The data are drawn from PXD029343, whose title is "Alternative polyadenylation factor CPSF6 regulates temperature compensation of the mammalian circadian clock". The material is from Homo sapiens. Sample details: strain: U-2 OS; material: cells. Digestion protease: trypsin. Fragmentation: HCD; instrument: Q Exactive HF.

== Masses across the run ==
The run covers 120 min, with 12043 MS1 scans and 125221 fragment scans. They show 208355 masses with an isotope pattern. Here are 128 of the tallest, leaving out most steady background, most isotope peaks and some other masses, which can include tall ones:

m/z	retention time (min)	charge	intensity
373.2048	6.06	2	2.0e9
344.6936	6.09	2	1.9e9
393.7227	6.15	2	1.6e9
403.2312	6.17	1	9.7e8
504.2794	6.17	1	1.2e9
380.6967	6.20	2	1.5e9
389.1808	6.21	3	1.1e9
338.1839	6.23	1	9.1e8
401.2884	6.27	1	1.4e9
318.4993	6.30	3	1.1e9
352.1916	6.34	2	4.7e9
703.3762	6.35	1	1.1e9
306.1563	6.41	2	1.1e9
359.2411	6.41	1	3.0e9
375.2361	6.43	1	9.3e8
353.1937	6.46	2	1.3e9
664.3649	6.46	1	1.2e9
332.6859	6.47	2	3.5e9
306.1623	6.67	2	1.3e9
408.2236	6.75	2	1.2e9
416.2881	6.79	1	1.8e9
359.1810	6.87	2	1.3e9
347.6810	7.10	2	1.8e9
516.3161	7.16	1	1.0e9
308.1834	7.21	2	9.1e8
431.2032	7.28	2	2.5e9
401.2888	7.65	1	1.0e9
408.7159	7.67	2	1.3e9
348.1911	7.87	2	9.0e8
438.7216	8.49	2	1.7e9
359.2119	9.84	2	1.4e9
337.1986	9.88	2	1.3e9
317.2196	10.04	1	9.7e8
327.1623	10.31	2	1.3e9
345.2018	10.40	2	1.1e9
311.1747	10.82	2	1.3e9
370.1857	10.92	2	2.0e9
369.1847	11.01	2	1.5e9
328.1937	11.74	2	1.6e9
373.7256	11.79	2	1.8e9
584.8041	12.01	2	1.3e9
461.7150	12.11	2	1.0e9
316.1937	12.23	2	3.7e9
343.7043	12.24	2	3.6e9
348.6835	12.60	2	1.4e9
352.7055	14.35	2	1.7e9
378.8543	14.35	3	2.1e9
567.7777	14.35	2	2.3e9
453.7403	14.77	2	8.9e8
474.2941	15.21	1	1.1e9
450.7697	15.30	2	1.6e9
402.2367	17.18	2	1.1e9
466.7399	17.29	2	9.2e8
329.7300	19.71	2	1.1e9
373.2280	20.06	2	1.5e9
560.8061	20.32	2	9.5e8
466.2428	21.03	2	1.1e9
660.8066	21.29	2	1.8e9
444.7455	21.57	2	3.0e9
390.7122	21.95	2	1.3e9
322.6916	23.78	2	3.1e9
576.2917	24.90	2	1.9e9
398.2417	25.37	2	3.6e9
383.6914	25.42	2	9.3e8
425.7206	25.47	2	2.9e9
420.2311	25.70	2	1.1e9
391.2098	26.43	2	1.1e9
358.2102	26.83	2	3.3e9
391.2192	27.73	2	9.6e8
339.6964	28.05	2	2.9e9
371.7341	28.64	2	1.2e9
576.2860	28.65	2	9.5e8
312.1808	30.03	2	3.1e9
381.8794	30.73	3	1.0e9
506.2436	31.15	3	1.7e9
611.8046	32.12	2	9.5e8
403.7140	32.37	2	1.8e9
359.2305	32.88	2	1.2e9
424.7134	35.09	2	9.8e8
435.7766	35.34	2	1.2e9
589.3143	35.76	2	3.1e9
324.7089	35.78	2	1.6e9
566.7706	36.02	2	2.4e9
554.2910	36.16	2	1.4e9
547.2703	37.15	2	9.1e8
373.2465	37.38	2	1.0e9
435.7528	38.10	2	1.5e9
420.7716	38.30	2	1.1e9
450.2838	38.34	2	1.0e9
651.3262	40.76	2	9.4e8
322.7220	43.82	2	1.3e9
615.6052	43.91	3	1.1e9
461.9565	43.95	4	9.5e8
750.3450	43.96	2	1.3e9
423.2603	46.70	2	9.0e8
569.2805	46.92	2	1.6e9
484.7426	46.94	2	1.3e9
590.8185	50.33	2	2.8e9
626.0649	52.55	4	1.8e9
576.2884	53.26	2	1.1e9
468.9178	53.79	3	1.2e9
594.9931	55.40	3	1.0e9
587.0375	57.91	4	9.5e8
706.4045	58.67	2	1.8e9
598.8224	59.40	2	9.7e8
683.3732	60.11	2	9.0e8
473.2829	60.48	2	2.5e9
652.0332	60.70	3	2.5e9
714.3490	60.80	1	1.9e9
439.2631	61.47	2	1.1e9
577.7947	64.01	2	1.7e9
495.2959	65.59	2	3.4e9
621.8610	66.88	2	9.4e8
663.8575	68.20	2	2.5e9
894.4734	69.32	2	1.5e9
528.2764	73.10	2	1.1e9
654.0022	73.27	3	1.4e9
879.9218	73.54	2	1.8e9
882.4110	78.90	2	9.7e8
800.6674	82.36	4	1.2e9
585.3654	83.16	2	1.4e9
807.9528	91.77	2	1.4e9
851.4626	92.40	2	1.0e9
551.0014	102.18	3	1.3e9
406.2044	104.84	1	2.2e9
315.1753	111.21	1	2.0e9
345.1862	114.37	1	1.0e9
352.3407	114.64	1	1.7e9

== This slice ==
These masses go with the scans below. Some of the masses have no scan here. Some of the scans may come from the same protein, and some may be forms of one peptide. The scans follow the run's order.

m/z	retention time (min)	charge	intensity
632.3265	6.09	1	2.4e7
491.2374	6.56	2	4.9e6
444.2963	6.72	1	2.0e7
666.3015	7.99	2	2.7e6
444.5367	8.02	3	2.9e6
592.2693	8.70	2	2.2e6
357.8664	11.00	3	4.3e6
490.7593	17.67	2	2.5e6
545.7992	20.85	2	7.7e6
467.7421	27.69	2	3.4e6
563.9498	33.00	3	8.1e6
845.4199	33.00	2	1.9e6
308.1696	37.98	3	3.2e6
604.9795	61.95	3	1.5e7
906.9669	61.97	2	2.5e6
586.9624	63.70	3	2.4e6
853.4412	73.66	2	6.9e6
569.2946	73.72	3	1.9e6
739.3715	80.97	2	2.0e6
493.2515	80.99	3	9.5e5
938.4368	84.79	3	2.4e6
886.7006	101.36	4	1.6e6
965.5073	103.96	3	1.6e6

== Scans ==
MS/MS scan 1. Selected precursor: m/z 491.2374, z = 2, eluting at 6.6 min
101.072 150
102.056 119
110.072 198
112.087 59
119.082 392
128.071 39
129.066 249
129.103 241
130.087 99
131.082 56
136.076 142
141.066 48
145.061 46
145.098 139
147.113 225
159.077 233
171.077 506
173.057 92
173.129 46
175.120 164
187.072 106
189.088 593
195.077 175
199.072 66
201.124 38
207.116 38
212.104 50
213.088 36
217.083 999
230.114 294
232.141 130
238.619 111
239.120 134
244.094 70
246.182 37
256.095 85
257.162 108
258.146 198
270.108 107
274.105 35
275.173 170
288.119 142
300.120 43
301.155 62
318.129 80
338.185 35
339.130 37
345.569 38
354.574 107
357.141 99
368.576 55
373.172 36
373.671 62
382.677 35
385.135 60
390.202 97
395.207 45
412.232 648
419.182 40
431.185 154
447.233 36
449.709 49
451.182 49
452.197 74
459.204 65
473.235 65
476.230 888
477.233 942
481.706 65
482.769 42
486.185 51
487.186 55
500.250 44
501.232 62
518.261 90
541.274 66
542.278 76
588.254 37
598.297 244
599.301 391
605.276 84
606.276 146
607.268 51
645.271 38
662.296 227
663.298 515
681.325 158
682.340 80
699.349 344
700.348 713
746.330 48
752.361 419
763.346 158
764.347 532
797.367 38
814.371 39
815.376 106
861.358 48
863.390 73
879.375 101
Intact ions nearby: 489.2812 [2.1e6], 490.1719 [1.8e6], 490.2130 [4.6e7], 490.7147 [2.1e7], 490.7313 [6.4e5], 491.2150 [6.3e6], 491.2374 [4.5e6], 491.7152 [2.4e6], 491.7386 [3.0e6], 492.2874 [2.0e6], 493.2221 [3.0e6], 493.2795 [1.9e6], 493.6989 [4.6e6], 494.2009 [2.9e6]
Labelled peaks: y1 (147.113), y2 (275.173), y3 (390.202), y4 (518.261), y5 (681.325), y6 (752.361), b2 (230.114), b3 (301.155), y1-H2O (129.103), y1-NH3 (130.087), y2-H2O (257.162), y2-NH3 (258.146), y3-NH3 (373.172), y4-H2O (500.250), y4-NH3 (501.232), y7-NH3 (863.390), b2-H2O (212.104), b2-NH3 (213.088), immonium Q (101.072), immonium Y (136.076)
Leading candidate: TQAYQDQK, probability 99%

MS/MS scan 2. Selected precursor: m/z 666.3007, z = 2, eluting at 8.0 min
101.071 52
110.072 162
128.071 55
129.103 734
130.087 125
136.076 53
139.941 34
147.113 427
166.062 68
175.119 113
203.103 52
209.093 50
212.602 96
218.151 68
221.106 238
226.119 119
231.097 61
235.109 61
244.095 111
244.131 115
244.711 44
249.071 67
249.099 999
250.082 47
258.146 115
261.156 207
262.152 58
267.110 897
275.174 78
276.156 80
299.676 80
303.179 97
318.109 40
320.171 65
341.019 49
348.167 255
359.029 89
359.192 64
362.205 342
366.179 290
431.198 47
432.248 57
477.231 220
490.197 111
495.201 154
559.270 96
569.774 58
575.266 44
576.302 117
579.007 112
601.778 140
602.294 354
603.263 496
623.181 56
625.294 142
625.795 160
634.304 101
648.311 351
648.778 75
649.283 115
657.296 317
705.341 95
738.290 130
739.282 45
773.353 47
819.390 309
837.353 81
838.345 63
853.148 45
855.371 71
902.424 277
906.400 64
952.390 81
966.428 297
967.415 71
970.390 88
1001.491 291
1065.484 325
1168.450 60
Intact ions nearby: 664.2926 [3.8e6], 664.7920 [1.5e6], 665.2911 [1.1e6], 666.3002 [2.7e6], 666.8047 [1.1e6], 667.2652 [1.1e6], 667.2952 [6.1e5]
Labelled peaks: y1 (147.113), y2 (261.156), y3 (362.205), y4 (477.231), y5 (576.302), y6 (705.341), y7 (819.390), y8 (966.428), y9 (1065.484), y10++ (601.778), b2 (267.110), b3 (366.179), b7 (855.371), b8 (970.390), y1-H2O (129.103), y1-NH3 (130.087), y2-NH3 (244.131), y5-NH3 (559.270), y8-CH4SO (902.424), y9-CH4SO (1001.491), b2-H2O (249.099), b3-H2O (348.167), b4-H2O (495.201), b6-H2O (738.290), b6-NH3 (739.282), b7-H2O (837.353), b7-NH3 (838.345), b8-CH4SO (906.400), b8-H2O (952.390), b10-NH3 (1168.450), parent-CH4SO++ (634.304), parent-H2O++ (657.296), internal NE (244.095), internal VM(ox)NE (490.197), immonium H (110.072)
Leading candidate: EHVM(ox)NEVDTNK, probability 99%

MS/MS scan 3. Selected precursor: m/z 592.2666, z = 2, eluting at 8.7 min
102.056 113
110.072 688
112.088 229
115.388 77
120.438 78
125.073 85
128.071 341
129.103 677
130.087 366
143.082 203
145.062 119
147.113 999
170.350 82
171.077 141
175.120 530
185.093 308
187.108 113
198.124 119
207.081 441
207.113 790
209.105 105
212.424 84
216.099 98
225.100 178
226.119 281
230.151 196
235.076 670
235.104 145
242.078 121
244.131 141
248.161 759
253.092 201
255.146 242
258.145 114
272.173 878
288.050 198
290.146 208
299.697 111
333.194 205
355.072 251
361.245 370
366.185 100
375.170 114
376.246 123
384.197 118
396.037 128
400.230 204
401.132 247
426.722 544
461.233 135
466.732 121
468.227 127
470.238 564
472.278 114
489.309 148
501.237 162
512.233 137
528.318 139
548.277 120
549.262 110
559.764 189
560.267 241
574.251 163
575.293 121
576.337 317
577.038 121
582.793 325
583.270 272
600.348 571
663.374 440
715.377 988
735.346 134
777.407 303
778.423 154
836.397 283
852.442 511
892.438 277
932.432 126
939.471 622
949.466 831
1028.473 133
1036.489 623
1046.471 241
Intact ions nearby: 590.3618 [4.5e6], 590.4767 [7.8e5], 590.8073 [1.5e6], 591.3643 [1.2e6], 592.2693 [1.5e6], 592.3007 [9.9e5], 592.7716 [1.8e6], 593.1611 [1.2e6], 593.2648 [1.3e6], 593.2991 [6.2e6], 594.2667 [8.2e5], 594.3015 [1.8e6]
Labelled peaks: y1 (147.113), y2 (248.161), y3 (361.245), y4 (489.309), y5 (576.337), y6 (663.374), y7 (777.407), y8 (892.438), y9 (949.466), y10 (1036.489), b2 (235.076), y1-H2O (129.103), y1-NH3 (130.087), y2-H2O (230.151), y4-NH3 (472.278), y9-NH3 (932.432), b2-CH4SO (171.077), a2 (207.081), parent-CH4SO++ (560.267), parent-H2O++ (583.270)
Leading candidate: M(ox)SGDNSSQLTK, probability 99%

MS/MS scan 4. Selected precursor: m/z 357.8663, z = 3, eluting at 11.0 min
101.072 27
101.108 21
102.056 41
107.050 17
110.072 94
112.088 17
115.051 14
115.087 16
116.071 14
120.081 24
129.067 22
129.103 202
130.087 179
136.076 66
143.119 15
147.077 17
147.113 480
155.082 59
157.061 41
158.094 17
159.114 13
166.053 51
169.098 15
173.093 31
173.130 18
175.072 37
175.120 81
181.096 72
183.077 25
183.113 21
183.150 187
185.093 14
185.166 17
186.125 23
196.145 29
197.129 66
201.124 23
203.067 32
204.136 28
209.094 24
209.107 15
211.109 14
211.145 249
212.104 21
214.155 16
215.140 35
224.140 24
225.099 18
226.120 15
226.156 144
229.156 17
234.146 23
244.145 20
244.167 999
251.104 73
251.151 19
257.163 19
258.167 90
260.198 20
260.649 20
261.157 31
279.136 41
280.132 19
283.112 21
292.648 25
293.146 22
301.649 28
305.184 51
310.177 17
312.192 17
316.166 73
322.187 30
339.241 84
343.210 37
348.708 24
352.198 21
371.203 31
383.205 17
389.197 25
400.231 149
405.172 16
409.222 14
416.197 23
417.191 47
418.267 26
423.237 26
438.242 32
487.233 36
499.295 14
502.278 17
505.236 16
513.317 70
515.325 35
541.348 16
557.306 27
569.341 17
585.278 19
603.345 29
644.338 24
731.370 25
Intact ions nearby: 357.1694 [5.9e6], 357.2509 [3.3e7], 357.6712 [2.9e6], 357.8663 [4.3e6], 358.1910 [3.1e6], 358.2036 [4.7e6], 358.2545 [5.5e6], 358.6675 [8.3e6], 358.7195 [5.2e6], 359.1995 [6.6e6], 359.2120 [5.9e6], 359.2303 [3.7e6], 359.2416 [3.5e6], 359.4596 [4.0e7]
Labelled peaks: y1 (147.113), y2 (234.146), y3 (371.203), y5 (557.306), y6 (644.338), y7 (731.370), y1-H2O (129.103), y1-NH3 (130.087), b2-H2O (224.140), a1 (101.072), a2 (214.155), immonium K (101.108), immonium H (110.072)
Leading candidate: QLVSSSVHSK, probability 99%

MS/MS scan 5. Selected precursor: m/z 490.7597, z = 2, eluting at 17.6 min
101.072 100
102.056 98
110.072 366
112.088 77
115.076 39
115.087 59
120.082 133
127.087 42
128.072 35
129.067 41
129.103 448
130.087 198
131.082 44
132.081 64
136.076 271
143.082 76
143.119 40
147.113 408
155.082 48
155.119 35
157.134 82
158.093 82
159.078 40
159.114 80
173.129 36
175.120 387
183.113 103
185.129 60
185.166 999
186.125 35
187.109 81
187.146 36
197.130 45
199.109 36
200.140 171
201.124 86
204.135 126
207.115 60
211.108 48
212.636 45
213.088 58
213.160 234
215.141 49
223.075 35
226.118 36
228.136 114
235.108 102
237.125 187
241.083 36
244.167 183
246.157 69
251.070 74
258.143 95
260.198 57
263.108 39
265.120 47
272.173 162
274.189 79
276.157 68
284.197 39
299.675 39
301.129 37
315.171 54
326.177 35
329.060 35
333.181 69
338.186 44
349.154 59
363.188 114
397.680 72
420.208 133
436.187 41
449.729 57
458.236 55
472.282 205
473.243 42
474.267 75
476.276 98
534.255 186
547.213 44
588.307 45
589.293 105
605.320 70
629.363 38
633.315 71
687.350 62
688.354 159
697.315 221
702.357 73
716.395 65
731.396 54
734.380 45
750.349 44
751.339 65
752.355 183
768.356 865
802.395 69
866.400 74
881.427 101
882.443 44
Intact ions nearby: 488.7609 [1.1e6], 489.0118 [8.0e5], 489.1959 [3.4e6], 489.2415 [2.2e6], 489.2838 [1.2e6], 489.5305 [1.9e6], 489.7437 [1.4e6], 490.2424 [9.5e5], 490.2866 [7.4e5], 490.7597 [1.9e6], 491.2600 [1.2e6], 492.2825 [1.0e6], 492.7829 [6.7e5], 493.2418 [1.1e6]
Labelled peaks: y1 (147.113), y2 (204.135), y3 (333.181), y4 (420.208), y5 (534.255), y6 (697.315), y7 (768.356), y8 (881.427), b2 (213.160), b3 (284.197), y1-H2O (129.103), y1-NH3 (130.087), y2-H2O (186.125), y2-NH3 (187.109), y3-H2O (315.171), y7-H2O (750.349), y7-NH3 (751.339), a2 (185.166), internal AYN (349.154), internal AYNS (436.187), immonium E (102.056), immonium Y (136.076)
Leading candidate: VIAYNSEGK, probability 99%

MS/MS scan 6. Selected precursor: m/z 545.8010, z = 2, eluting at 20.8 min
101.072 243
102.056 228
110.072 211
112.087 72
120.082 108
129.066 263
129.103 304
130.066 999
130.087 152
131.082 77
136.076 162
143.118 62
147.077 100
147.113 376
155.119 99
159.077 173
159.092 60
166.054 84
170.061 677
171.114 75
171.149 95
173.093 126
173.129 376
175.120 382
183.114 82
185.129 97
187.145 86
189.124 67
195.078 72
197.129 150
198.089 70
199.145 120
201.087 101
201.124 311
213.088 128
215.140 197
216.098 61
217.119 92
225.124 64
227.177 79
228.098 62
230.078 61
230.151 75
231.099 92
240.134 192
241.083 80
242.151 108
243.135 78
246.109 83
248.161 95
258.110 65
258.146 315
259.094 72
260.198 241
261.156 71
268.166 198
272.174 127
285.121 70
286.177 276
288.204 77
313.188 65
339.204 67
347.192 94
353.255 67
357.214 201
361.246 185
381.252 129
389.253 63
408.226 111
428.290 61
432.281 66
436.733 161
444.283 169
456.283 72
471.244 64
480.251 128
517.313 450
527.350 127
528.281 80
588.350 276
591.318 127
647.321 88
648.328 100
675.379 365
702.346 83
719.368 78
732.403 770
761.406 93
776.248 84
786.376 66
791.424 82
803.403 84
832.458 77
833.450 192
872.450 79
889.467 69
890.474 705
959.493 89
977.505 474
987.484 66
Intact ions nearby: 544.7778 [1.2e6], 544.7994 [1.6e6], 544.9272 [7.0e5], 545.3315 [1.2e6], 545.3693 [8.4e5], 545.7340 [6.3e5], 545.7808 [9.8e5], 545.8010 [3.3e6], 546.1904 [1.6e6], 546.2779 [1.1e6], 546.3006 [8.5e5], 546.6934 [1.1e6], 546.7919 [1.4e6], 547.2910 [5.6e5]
Labelled peaks: y1 (175.120), y2 (288.204), y3 (389.253), y5 (517.313), y6 (588.350), y7 (675.379), y8 (732.403), y9 (833.450), y10 (890.474), y11 (977.505), b2 (201.124), b3 (258.146), b9 (702.346), y9-H2O++ (408.226), y10-H2O++ (436.733), y11-H2O (959.493), y11-H2O++ (480.251), b2-H2O (183.114), b3-H2O (240.134), a2 (173.129), a3 (230.151), internal GTG-H2O (198.089), internal GTG (216.098), internal SGT-H2O (228.098), internal SGT (246.109), internal ATI-H2O (268.166), internal ATI (286.177), immonium R-NH3 (112.087)
Leading candidate: LSGTGSAGATIR, probability 99%

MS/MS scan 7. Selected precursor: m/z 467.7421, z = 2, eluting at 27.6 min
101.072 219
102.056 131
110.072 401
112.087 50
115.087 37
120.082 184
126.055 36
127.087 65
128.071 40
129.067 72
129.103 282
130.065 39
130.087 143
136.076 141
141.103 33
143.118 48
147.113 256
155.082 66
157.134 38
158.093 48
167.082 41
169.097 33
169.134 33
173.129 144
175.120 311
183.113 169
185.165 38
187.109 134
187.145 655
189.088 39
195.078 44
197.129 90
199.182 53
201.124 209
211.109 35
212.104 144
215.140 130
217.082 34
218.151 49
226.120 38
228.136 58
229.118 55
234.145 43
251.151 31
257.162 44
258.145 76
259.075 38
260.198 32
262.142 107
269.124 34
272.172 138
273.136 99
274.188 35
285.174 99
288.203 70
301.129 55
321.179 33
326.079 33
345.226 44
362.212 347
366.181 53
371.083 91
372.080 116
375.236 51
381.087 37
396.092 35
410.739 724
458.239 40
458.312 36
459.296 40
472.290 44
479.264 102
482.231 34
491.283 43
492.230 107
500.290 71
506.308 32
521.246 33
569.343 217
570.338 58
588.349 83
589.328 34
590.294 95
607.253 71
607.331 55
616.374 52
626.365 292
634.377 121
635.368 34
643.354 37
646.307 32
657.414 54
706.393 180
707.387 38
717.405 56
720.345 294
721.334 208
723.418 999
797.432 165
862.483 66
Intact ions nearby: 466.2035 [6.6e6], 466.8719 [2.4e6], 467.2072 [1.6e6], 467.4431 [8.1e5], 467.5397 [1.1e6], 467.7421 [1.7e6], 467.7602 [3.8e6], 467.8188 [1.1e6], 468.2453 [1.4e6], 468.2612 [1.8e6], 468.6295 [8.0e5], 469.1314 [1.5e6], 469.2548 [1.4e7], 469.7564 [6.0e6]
Labelled peaks: y1 (147.113), y2 (262.142), y4 (492.230), y5 (607.253), y6 (720.345), b2 (215.140), y1-H2O (129.103), y1-NH3 (130.087), b2-H2O (197.129), a2 (187.145), immonium E (102.056)
Leading candidate: TLLDTEDK, probability 99%

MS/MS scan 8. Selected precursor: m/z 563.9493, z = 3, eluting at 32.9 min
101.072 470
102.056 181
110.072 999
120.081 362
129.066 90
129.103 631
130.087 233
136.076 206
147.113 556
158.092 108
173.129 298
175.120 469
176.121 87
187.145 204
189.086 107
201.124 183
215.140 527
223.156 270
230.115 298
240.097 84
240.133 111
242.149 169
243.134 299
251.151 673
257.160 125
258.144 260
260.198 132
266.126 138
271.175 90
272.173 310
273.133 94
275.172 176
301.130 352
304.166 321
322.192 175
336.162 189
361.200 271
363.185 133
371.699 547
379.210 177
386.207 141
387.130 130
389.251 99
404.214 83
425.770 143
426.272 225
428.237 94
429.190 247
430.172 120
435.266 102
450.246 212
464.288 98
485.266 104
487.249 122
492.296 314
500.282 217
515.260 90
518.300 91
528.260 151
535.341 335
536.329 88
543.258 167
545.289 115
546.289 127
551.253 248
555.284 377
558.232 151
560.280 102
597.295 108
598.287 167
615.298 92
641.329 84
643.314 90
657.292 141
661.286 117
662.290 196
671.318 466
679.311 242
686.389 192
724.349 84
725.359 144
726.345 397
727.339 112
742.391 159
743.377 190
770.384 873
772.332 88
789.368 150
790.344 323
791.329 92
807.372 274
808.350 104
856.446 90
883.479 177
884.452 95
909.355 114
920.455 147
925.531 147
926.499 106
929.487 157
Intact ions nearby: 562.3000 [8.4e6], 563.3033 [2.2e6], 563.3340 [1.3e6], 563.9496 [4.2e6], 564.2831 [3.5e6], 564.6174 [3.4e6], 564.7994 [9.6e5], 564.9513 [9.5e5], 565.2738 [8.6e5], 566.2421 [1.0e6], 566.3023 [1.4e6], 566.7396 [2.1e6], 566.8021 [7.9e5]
Labelled peaks: y1 (147.113), y2 (275.172), y3 (404.214), y4 (551.253), y5 (679.311), y6 (807.372), y7 (920.455), y11++ (724.349), b2 (243.134), b4 (543.258), b5 (671.318), b5++ (336.162), b6 (770.384), b7 (883.479), y1-H2O (129.103), y1-NH3 (130.087), y2-H2O (257.160), y2-NH3 (258.144), y3-H2O (386.207), y5-NH3 (662.290), y6-H2O (789.368), y6-NH3 (790.344), a2 (215.140), a4 (515.260), a6 (742.391), internal YHQ (429.190), internal EYH (430.172), internal YHQV (528.260), internal EYHQ (558.232), immonium Q (101.072), immonium E (102.056), immonium H (110.072), immonium Y (136.076)
Leading candidate: LEYHQVIQQM(ox)EQK, probability 99%

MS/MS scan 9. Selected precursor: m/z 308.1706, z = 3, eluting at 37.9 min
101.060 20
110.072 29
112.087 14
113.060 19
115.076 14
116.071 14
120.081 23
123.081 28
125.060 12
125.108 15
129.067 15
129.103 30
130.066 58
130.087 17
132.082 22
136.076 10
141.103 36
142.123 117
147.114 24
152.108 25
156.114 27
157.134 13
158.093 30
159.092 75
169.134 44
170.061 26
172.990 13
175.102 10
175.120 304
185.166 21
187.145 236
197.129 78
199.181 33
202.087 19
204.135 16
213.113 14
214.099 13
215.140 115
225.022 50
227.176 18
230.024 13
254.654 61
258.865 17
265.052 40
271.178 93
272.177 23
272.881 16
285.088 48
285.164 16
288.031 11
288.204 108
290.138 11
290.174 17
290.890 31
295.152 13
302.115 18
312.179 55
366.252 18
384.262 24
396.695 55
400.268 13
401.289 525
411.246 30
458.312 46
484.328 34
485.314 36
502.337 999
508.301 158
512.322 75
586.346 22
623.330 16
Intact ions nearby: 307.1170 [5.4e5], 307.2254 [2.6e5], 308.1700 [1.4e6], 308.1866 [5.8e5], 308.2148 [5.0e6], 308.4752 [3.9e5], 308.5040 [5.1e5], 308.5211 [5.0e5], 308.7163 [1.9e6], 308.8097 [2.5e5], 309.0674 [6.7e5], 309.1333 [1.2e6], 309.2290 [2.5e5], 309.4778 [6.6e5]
Labelled peaks: y1 (175.120), y2 (312.179), y3 (411.246), y4 (508.301), y4++ (254.654), y5 (623.330), y1-NH3 (158.093), y2-NH3 (295.152), y6-NH3++ (396.695), a2 (272.177), immonium H (110.072), immonium R-NH3 (112.087), immonium W (159.092)
Leading candidate: IWDPVHR, probability 99%

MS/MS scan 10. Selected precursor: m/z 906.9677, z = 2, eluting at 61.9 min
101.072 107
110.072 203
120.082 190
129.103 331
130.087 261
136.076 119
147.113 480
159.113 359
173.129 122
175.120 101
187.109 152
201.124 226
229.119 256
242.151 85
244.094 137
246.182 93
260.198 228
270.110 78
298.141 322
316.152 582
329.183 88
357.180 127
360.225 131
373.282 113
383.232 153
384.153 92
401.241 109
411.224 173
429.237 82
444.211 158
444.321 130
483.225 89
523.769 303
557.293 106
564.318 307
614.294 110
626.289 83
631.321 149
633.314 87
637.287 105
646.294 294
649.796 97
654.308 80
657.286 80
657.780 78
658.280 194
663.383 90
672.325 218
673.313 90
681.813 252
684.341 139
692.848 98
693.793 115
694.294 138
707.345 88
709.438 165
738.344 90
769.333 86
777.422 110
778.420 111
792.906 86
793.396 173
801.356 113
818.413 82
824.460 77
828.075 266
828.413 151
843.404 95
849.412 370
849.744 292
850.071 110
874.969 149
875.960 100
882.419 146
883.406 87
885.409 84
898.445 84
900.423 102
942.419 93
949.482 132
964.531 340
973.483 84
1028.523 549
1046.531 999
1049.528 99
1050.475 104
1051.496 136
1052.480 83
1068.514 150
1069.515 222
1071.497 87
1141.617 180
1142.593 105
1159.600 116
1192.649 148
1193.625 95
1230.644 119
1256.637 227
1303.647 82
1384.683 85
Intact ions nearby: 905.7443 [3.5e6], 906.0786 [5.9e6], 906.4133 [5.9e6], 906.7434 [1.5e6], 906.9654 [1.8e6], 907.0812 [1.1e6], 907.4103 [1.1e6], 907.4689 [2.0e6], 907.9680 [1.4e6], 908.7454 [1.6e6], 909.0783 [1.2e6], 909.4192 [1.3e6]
Labelled peaks: y1 (147.113), y2 (260.198), y3 (373.282), y4 (444.321), y6 (709.438), y7 (824.460), y9 (1028.523), y10 (1141.617), y11 (1256.637), y12 (1384.683), y12++ (692.848), y14++ (792.906), b2 (229.119), b3 (316.152), b4 (429.237), b5 (557.293), b6 (672.325), y1-H2O (129.103), y1-NH3 (130.087), y12-NH3++ (684.341), b3-H2O (298.141), b4-H2O (411.224), b6-H2O (654.308), a2 (201.124), a4 (401.241), parent-CH4SO++ (874.969), parent-NH3++ (898.445), internal SLQ (329.183), internal LQD (357.180), internal DSLQ (444.211), immonium Q (101.072), immonium H (110.072)
Leading candidate: LDSLQDIGM(ox)DHQALLK, probability 99%

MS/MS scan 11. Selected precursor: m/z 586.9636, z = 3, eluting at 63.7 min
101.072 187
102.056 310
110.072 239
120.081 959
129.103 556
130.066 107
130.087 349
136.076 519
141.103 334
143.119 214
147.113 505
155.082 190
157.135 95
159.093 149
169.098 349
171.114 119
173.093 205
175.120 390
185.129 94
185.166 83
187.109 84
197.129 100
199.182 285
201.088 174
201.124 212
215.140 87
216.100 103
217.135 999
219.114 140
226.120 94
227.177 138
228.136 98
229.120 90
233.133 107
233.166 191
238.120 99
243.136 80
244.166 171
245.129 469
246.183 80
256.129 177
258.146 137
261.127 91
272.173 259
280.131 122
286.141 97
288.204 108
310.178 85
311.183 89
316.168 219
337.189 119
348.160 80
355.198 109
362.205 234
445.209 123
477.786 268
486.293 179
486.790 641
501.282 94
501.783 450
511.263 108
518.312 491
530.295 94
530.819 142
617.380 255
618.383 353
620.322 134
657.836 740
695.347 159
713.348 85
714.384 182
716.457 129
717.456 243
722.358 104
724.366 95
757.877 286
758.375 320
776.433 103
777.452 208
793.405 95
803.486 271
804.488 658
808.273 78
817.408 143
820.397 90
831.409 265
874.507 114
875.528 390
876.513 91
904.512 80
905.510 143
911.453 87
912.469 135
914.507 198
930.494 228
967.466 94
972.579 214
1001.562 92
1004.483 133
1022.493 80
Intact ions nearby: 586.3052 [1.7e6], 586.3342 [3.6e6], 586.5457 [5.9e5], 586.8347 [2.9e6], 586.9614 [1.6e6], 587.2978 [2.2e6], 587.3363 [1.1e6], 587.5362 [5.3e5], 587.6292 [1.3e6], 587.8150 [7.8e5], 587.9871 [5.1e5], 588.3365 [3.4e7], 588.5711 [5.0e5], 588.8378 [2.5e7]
Labelled peaks: y1 (147.113), y3 (362.205), y5 (695.347), y8 (1004.483), y11++ (657.836), y12++ (722.358), y13++ (757.877), y14++ (831.409), b2 (245.129), b3 (316.168), b4 (445.209), y1-H2O (129.103), y1-NH3 (130.087), y2-NH3 (258.146), y3-NH3++ (173.093), y12-H2O++ (713.348), a2 (217.135), internal PGR (311.183), internal PGRPPD (620.322), immonium Q (101.072), immonium E (102.056), immonium F (120.081), immonium W (159.093), y13++ 13C (758.375)
Leading candidate: PFAEPGRPPDWFSQK, probability 99%

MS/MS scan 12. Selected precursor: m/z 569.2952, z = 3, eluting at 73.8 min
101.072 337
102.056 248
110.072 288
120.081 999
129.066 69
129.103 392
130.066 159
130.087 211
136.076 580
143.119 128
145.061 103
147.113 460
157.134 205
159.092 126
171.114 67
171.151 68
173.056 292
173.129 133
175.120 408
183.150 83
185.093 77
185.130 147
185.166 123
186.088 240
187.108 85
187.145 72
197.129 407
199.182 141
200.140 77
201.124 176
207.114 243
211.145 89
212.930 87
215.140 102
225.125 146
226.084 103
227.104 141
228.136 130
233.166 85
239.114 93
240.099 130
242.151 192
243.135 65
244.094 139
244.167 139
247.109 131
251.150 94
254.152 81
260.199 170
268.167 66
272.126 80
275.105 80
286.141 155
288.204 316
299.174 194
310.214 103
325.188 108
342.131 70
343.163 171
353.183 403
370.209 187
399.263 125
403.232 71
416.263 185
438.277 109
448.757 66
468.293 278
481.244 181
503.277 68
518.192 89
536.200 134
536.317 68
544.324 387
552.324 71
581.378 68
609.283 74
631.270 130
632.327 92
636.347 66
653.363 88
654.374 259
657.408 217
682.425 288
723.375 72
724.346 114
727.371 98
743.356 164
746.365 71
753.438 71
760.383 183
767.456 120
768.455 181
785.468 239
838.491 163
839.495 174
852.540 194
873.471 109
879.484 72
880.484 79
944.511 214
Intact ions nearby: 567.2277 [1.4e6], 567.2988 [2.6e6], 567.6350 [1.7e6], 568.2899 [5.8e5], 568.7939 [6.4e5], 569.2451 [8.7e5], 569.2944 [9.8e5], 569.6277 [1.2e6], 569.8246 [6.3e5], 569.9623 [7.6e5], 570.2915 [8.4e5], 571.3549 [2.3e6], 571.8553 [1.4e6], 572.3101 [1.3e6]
Labelled peaks: y1 (147.113), y2 (260.199), y4 (503.277), y5 (632.327), y6 (760.383), y7 (873.471), y8 (944.511), b4 (536.200), y1-H2O (129.103), y1-NH3 (130.087), y6-NH3 (743.356), b2-H2O (275.105), b4-H2O (518.192), b5-H2O (631.270), a1 (102.056), immonium Q (101.072), immonium Y (136.076)
Leading candidate: EYENIIALQENELK, probability 99%

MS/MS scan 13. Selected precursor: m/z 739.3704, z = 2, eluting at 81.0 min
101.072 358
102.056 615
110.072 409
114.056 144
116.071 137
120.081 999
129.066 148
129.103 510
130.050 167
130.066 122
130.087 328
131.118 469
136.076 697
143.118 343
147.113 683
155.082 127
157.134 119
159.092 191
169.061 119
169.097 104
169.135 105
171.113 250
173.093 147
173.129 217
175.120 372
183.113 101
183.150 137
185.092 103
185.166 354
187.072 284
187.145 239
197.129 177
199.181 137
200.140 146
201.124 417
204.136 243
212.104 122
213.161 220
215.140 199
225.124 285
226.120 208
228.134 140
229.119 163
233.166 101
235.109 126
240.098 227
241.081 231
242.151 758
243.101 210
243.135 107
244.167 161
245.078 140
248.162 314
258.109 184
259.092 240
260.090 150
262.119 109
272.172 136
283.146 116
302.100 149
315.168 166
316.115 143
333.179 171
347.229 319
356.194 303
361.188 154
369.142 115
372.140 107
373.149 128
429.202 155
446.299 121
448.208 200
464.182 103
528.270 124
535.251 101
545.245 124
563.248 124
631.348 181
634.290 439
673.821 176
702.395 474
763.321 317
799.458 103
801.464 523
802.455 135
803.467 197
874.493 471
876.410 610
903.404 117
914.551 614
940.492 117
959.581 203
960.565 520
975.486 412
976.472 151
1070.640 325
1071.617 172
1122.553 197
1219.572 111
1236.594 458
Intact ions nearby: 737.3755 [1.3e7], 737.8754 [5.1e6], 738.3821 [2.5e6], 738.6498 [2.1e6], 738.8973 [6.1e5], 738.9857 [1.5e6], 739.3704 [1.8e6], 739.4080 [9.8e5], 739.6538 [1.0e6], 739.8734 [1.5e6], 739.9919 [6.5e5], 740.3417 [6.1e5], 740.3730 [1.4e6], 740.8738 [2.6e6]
Labelled peaks: y1 (147.113), y2 (204.136), y3 (333.179), y4 (448.208), y5 (634.290), y6 (763.321), y7 (876.410), y8 (975.486), y9 (1122.553), y10 (1236.594), b2 (242.151), b3 (356.194), y1-H2O (129.103), y1-NH3 (130.087), y3-H2O (315.168), y10-NH3 (1219.572), y11-H2O++ (673.821), b2-NH3 (225.124), internal DEG (302.100), internal NFV (361.188), immonium Q (101.072), immonium E (102.056), immonium F (120.081), immonium W (159.092)
Leading candidate: IQNFVLEWDEGK, probability 99%

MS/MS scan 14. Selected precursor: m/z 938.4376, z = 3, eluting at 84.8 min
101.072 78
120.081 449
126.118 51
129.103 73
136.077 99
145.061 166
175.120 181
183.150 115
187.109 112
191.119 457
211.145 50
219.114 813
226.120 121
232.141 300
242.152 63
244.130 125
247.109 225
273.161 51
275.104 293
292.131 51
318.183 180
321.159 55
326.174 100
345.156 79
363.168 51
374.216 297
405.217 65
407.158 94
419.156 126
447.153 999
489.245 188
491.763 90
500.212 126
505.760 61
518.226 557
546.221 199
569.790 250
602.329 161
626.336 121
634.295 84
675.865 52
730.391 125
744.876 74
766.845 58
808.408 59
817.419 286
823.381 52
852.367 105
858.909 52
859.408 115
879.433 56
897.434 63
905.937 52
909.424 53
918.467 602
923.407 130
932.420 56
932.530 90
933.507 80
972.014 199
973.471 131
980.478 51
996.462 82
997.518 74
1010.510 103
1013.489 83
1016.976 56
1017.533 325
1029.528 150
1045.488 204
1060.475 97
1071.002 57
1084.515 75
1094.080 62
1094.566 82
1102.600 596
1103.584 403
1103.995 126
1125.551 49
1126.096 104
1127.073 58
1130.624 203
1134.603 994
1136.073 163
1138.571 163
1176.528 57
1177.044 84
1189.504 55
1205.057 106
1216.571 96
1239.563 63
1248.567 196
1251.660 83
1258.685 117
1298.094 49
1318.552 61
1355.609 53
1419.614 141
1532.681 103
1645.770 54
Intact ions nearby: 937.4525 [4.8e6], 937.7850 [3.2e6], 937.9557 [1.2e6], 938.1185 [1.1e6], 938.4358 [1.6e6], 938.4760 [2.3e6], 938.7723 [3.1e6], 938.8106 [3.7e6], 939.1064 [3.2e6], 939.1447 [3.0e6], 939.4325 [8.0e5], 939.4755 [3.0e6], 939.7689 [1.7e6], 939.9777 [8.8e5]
Labelled peaks: y1 (175.120), y2 (232.141), y5 (634.295), y7 (852.367), y8 (923.407), y9 (1060.475), y10 (1189.504), y11 (1318.552), y12 (1419.614), y13 (1532.681), y13++ (766.845), y14 (1645.770), y14++ (823.381), y15++ (858.909), y16++ (909.424), y18++ (973.471), y20++ (1045.488), y22++ (1176.528), y23++ (1205.057), y24++ (1248.567), y25++ (1298.094), b2 (219.114), b3 (318.183), b4 (405.217), b21++ (1016.976), y8-CH4SO (859.408), y9-CH4SO (996.462), y12-CH4SO (1355.609), y20-CH4SO++ (1013.489), y24-CH4SO++ (1216.571), y24-H2O++ (1239.563), a2 (191.119), parent-H2O+++ (932.420), internal VSG-H2O (226.120), internal VSG (244.130), internal SGF (292.131), internal SGFD (407.158), immonium F (120.081)
Leading candidate: AFVSGFDGSAGTAIITEEHAAM(ox)WTDGR, probability 99%

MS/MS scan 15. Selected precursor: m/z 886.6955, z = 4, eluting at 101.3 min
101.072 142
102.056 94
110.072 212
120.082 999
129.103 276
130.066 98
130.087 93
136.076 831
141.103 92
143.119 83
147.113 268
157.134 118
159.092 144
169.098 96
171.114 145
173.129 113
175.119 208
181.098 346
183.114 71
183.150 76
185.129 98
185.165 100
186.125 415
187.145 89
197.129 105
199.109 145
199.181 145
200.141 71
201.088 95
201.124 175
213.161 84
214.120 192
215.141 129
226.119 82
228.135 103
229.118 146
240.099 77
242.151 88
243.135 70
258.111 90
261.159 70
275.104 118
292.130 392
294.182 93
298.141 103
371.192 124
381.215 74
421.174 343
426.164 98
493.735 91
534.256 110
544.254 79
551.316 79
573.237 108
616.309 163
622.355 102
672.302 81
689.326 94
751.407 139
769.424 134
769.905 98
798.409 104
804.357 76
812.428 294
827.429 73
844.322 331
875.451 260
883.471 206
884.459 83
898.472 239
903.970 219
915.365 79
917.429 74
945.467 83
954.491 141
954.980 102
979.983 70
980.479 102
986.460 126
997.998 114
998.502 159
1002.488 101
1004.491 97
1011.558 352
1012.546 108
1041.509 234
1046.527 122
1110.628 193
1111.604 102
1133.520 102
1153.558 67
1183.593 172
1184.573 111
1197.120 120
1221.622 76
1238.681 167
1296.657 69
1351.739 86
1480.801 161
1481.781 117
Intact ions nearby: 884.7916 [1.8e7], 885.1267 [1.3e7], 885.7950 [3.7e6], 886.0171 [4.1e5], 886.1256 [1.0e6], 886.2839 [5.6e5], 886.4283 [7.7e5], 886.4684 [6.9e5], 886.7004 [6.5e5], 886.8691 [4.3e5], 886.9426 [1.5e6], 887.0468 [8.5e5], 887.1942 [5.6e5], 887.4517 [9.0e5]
Labelled peaks: y1 (175.119), y5 (616.309), y7 (812.428), y8 (883.471), y9 (1046.527), y10 (1183.593), y11 (1296.657), y13 (1480.801), y14++ (769.424), y16++ (875.451), y17++ (903.970), y18++ (954.491), y19++ (997.998), y20++ (1041.509), y23++ (1197.120), y23+++ (798.409), b6 (689.326), b7 (804.357), b8 (917.429), y18-H2O++ (945.467), b2-NH3 (240.099), b4-NH3 (426.164), b5-NH3 (573.237), b6-NH3 (672.302), b9-H2O (986.460), b10-H2O (1133.520), a1 (101.072), internal GAI (242.151), internal PVP (294.182), immonium E (102.056), immonium H (110.072), immonium F (120.082), immonium Y (136.076), y19++ 13C (998.502)
Leading candidate: QQADFVDLSFPTISSTGPN(deam)GAIIHYAPVPETNR, probability 70%

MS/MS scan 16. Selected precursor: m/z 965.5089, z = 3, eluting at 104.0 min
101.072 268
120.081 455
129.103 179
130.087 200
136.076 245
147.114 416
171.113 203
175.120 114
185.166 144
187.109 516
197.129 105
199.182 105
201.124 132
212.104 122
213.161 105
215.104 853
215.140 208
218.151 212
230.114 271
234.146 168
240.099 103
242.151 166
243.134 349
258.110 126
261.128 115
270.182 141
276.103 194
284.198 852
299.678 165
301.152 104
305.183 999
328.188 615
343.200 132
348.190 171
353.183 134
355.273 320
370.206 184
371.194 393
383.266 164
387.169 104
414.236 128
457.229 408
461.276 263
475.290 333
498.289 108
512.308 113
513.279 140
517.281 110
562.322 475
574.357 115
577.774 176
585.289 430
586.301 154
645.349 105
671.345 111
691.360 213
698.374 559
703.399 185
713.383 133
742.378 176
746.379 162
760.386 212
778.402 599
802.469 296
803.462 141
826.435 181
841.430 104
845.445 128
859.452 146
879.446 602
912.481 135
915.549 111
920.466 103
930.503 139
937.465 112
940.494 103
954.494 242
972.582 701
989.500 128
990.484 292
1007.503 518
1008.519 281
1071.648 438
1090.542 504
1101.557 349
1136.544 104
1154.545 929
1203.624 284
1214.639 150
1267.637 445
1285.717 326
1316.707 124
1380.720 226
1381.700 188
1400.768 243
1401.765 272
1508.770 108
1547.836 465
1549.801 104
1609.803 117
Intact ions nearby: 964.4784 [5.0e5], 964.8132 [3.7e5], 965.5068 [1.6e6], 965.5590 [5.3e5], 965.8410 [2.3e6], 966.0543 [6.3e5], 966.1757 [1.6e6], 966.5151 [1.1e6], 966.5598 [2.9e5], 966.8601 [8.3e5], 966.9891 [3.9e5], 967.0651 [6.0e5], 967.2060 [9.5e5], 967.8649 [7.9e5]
Labelled peaks: y1 (147.114), y2 (218.151), y3 (305.183), y5 (475.290), y6 (562.322), y7 (691.360), y8 (778.402), y9 (879.446), y10 (1007.503), y11 (1154.545), y11++ (577.774), y12 (1267.637), y13 (1380.720), y14 (1508.770), b2 (215.104), b3 (328.188), b4 (457.229), b5 (585.289), b6 (698.374), b7 (826.435), b8 (954.494), b9 (1101.557), b10 (1214.639), y1-H2O (129.103), y1-NH3 (130.087), y2-NH3 (201.124), y8-H2O (760.386), y10-H2O (989.500), y10-NH3 (990.484), y11-CH4SO (1090.542), y12-CH4SO (1203.624), y13-CH4SO (1316.707), y14-NH3++ (746.379), b8-NH3 (937.465), a2 (187.109), internal GI (171.113), internal VL-CO (185.166), internal TQ-H2O (212.104), internal VL (213.161), internal LE-CO (215.140), internal TQ (230.114), internal EQ-H2O (240.099), internal QI (242.151), internal LE (243.134), internal EQ (258.110), internal IM(ox) (261.128), internal M(ox)Q (276.103), internal ATQ (301.152), internal TQL (343.200), internal LEQ-H2O (353.183), internal LEQ (371.194), internal LATQ (414.236), internal IQQF (517.281), immonium Q (101.072), immonium F (120.081)
Leading candidate: DVLEQIQQFLATQLIM(ox)QTSESGISAK, probability 99%

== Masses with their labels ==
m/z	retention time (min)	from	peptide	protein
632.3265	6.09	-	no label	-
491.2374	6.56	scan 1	TQAYQDQK	PGM1
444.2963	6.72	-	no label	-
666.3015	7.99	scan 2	EHVM(ox)NEVDTNK	NUCB2
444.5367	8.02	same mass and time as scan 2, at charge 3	EHVM(ox)NEVDTNK	NUCB2
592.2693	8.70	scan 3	M(ox)SGDNSSQLTK	CLIP1
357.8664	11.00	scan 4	QLVSSSVHSK	CDC42EP4
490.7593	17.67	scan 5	VIAYNSEGK	FNDC3A
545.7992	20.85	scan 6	LSGTGSAGATIR	PGM1
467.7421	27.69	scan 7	TLLDTEDK	CLIP1
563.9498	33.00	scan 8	LEYHQVIQQM(ox)EQK	NUCB2
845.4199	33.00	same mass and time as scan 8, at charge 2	LEYHQVIQQM(ox)EQK	NUCB2
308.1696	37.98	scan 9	IWDPVHR	TPP2
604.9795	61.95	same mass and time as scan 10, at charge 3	LDSLQDIGM(ox)DHQALLK	NUCB2
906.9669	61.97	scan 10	LDSLQDIGM(ox)DHQALLK	NUCB2
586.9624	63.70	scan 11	PFAEPGRPPDWFSQK	BRD8
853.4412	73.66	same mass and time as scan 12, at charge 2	EYENIIALQENELK	NUCB2
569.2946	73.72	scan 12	EYENIIALQENELK	NUCB2
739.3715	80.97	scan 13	IQNFVLEWDEGK	FNDC3A
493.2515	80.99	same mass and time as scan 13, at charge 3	IQNFVLEWDEGK	FNDC3A
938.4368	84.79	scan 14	AFVSGFDGSAGTAIITEEHAAM(ox)WTDGR	XPNPEP1
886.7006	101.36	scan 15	QQADFVDLSFPTISSTGPN(deam)GAIIHYAPVPETNR (uncertain)	XPNPEP1, if the peptide is right
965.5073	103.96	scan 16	DVLEQIQQFLATQLIM(ox)QTSESGISAK	BRD8

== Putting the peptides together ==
- Scans 1 and 6: 2 peptides of Phosphoglucomutase-1 (PGM1, P36871). These scans cover residues 9-16 and 504-515 of its 562 residues.
- Scans 2, 8, 10 and 12: 4 peptides of Nucleobindin-2 (NUCB2, P80303). These scans cover residues 122-137, 299-309, 349-362 and 387-399 of its 420 residues.
- Scans 3 and 7: 2 peptides of CAP-Gly domain-containing linker protein 1 (CLIP1, P30622). These scans cover residues 936-946 and 1050-1057 of its 1438 residues.
- Scans 5 and 13: 2 peptides of Fibronectin type-III domain-containing protein 3A (FNDC3A, Q9Y2H6). These scans cover residues 401-412 and 540-548 of its 1198 residues.
- Scans 11 and 16: 2 peptides of Bromodomain-containing protein 8 (BRD8, Q9H0E9). These scans cover residues 48-62 and 803-828 of its 1235 residues.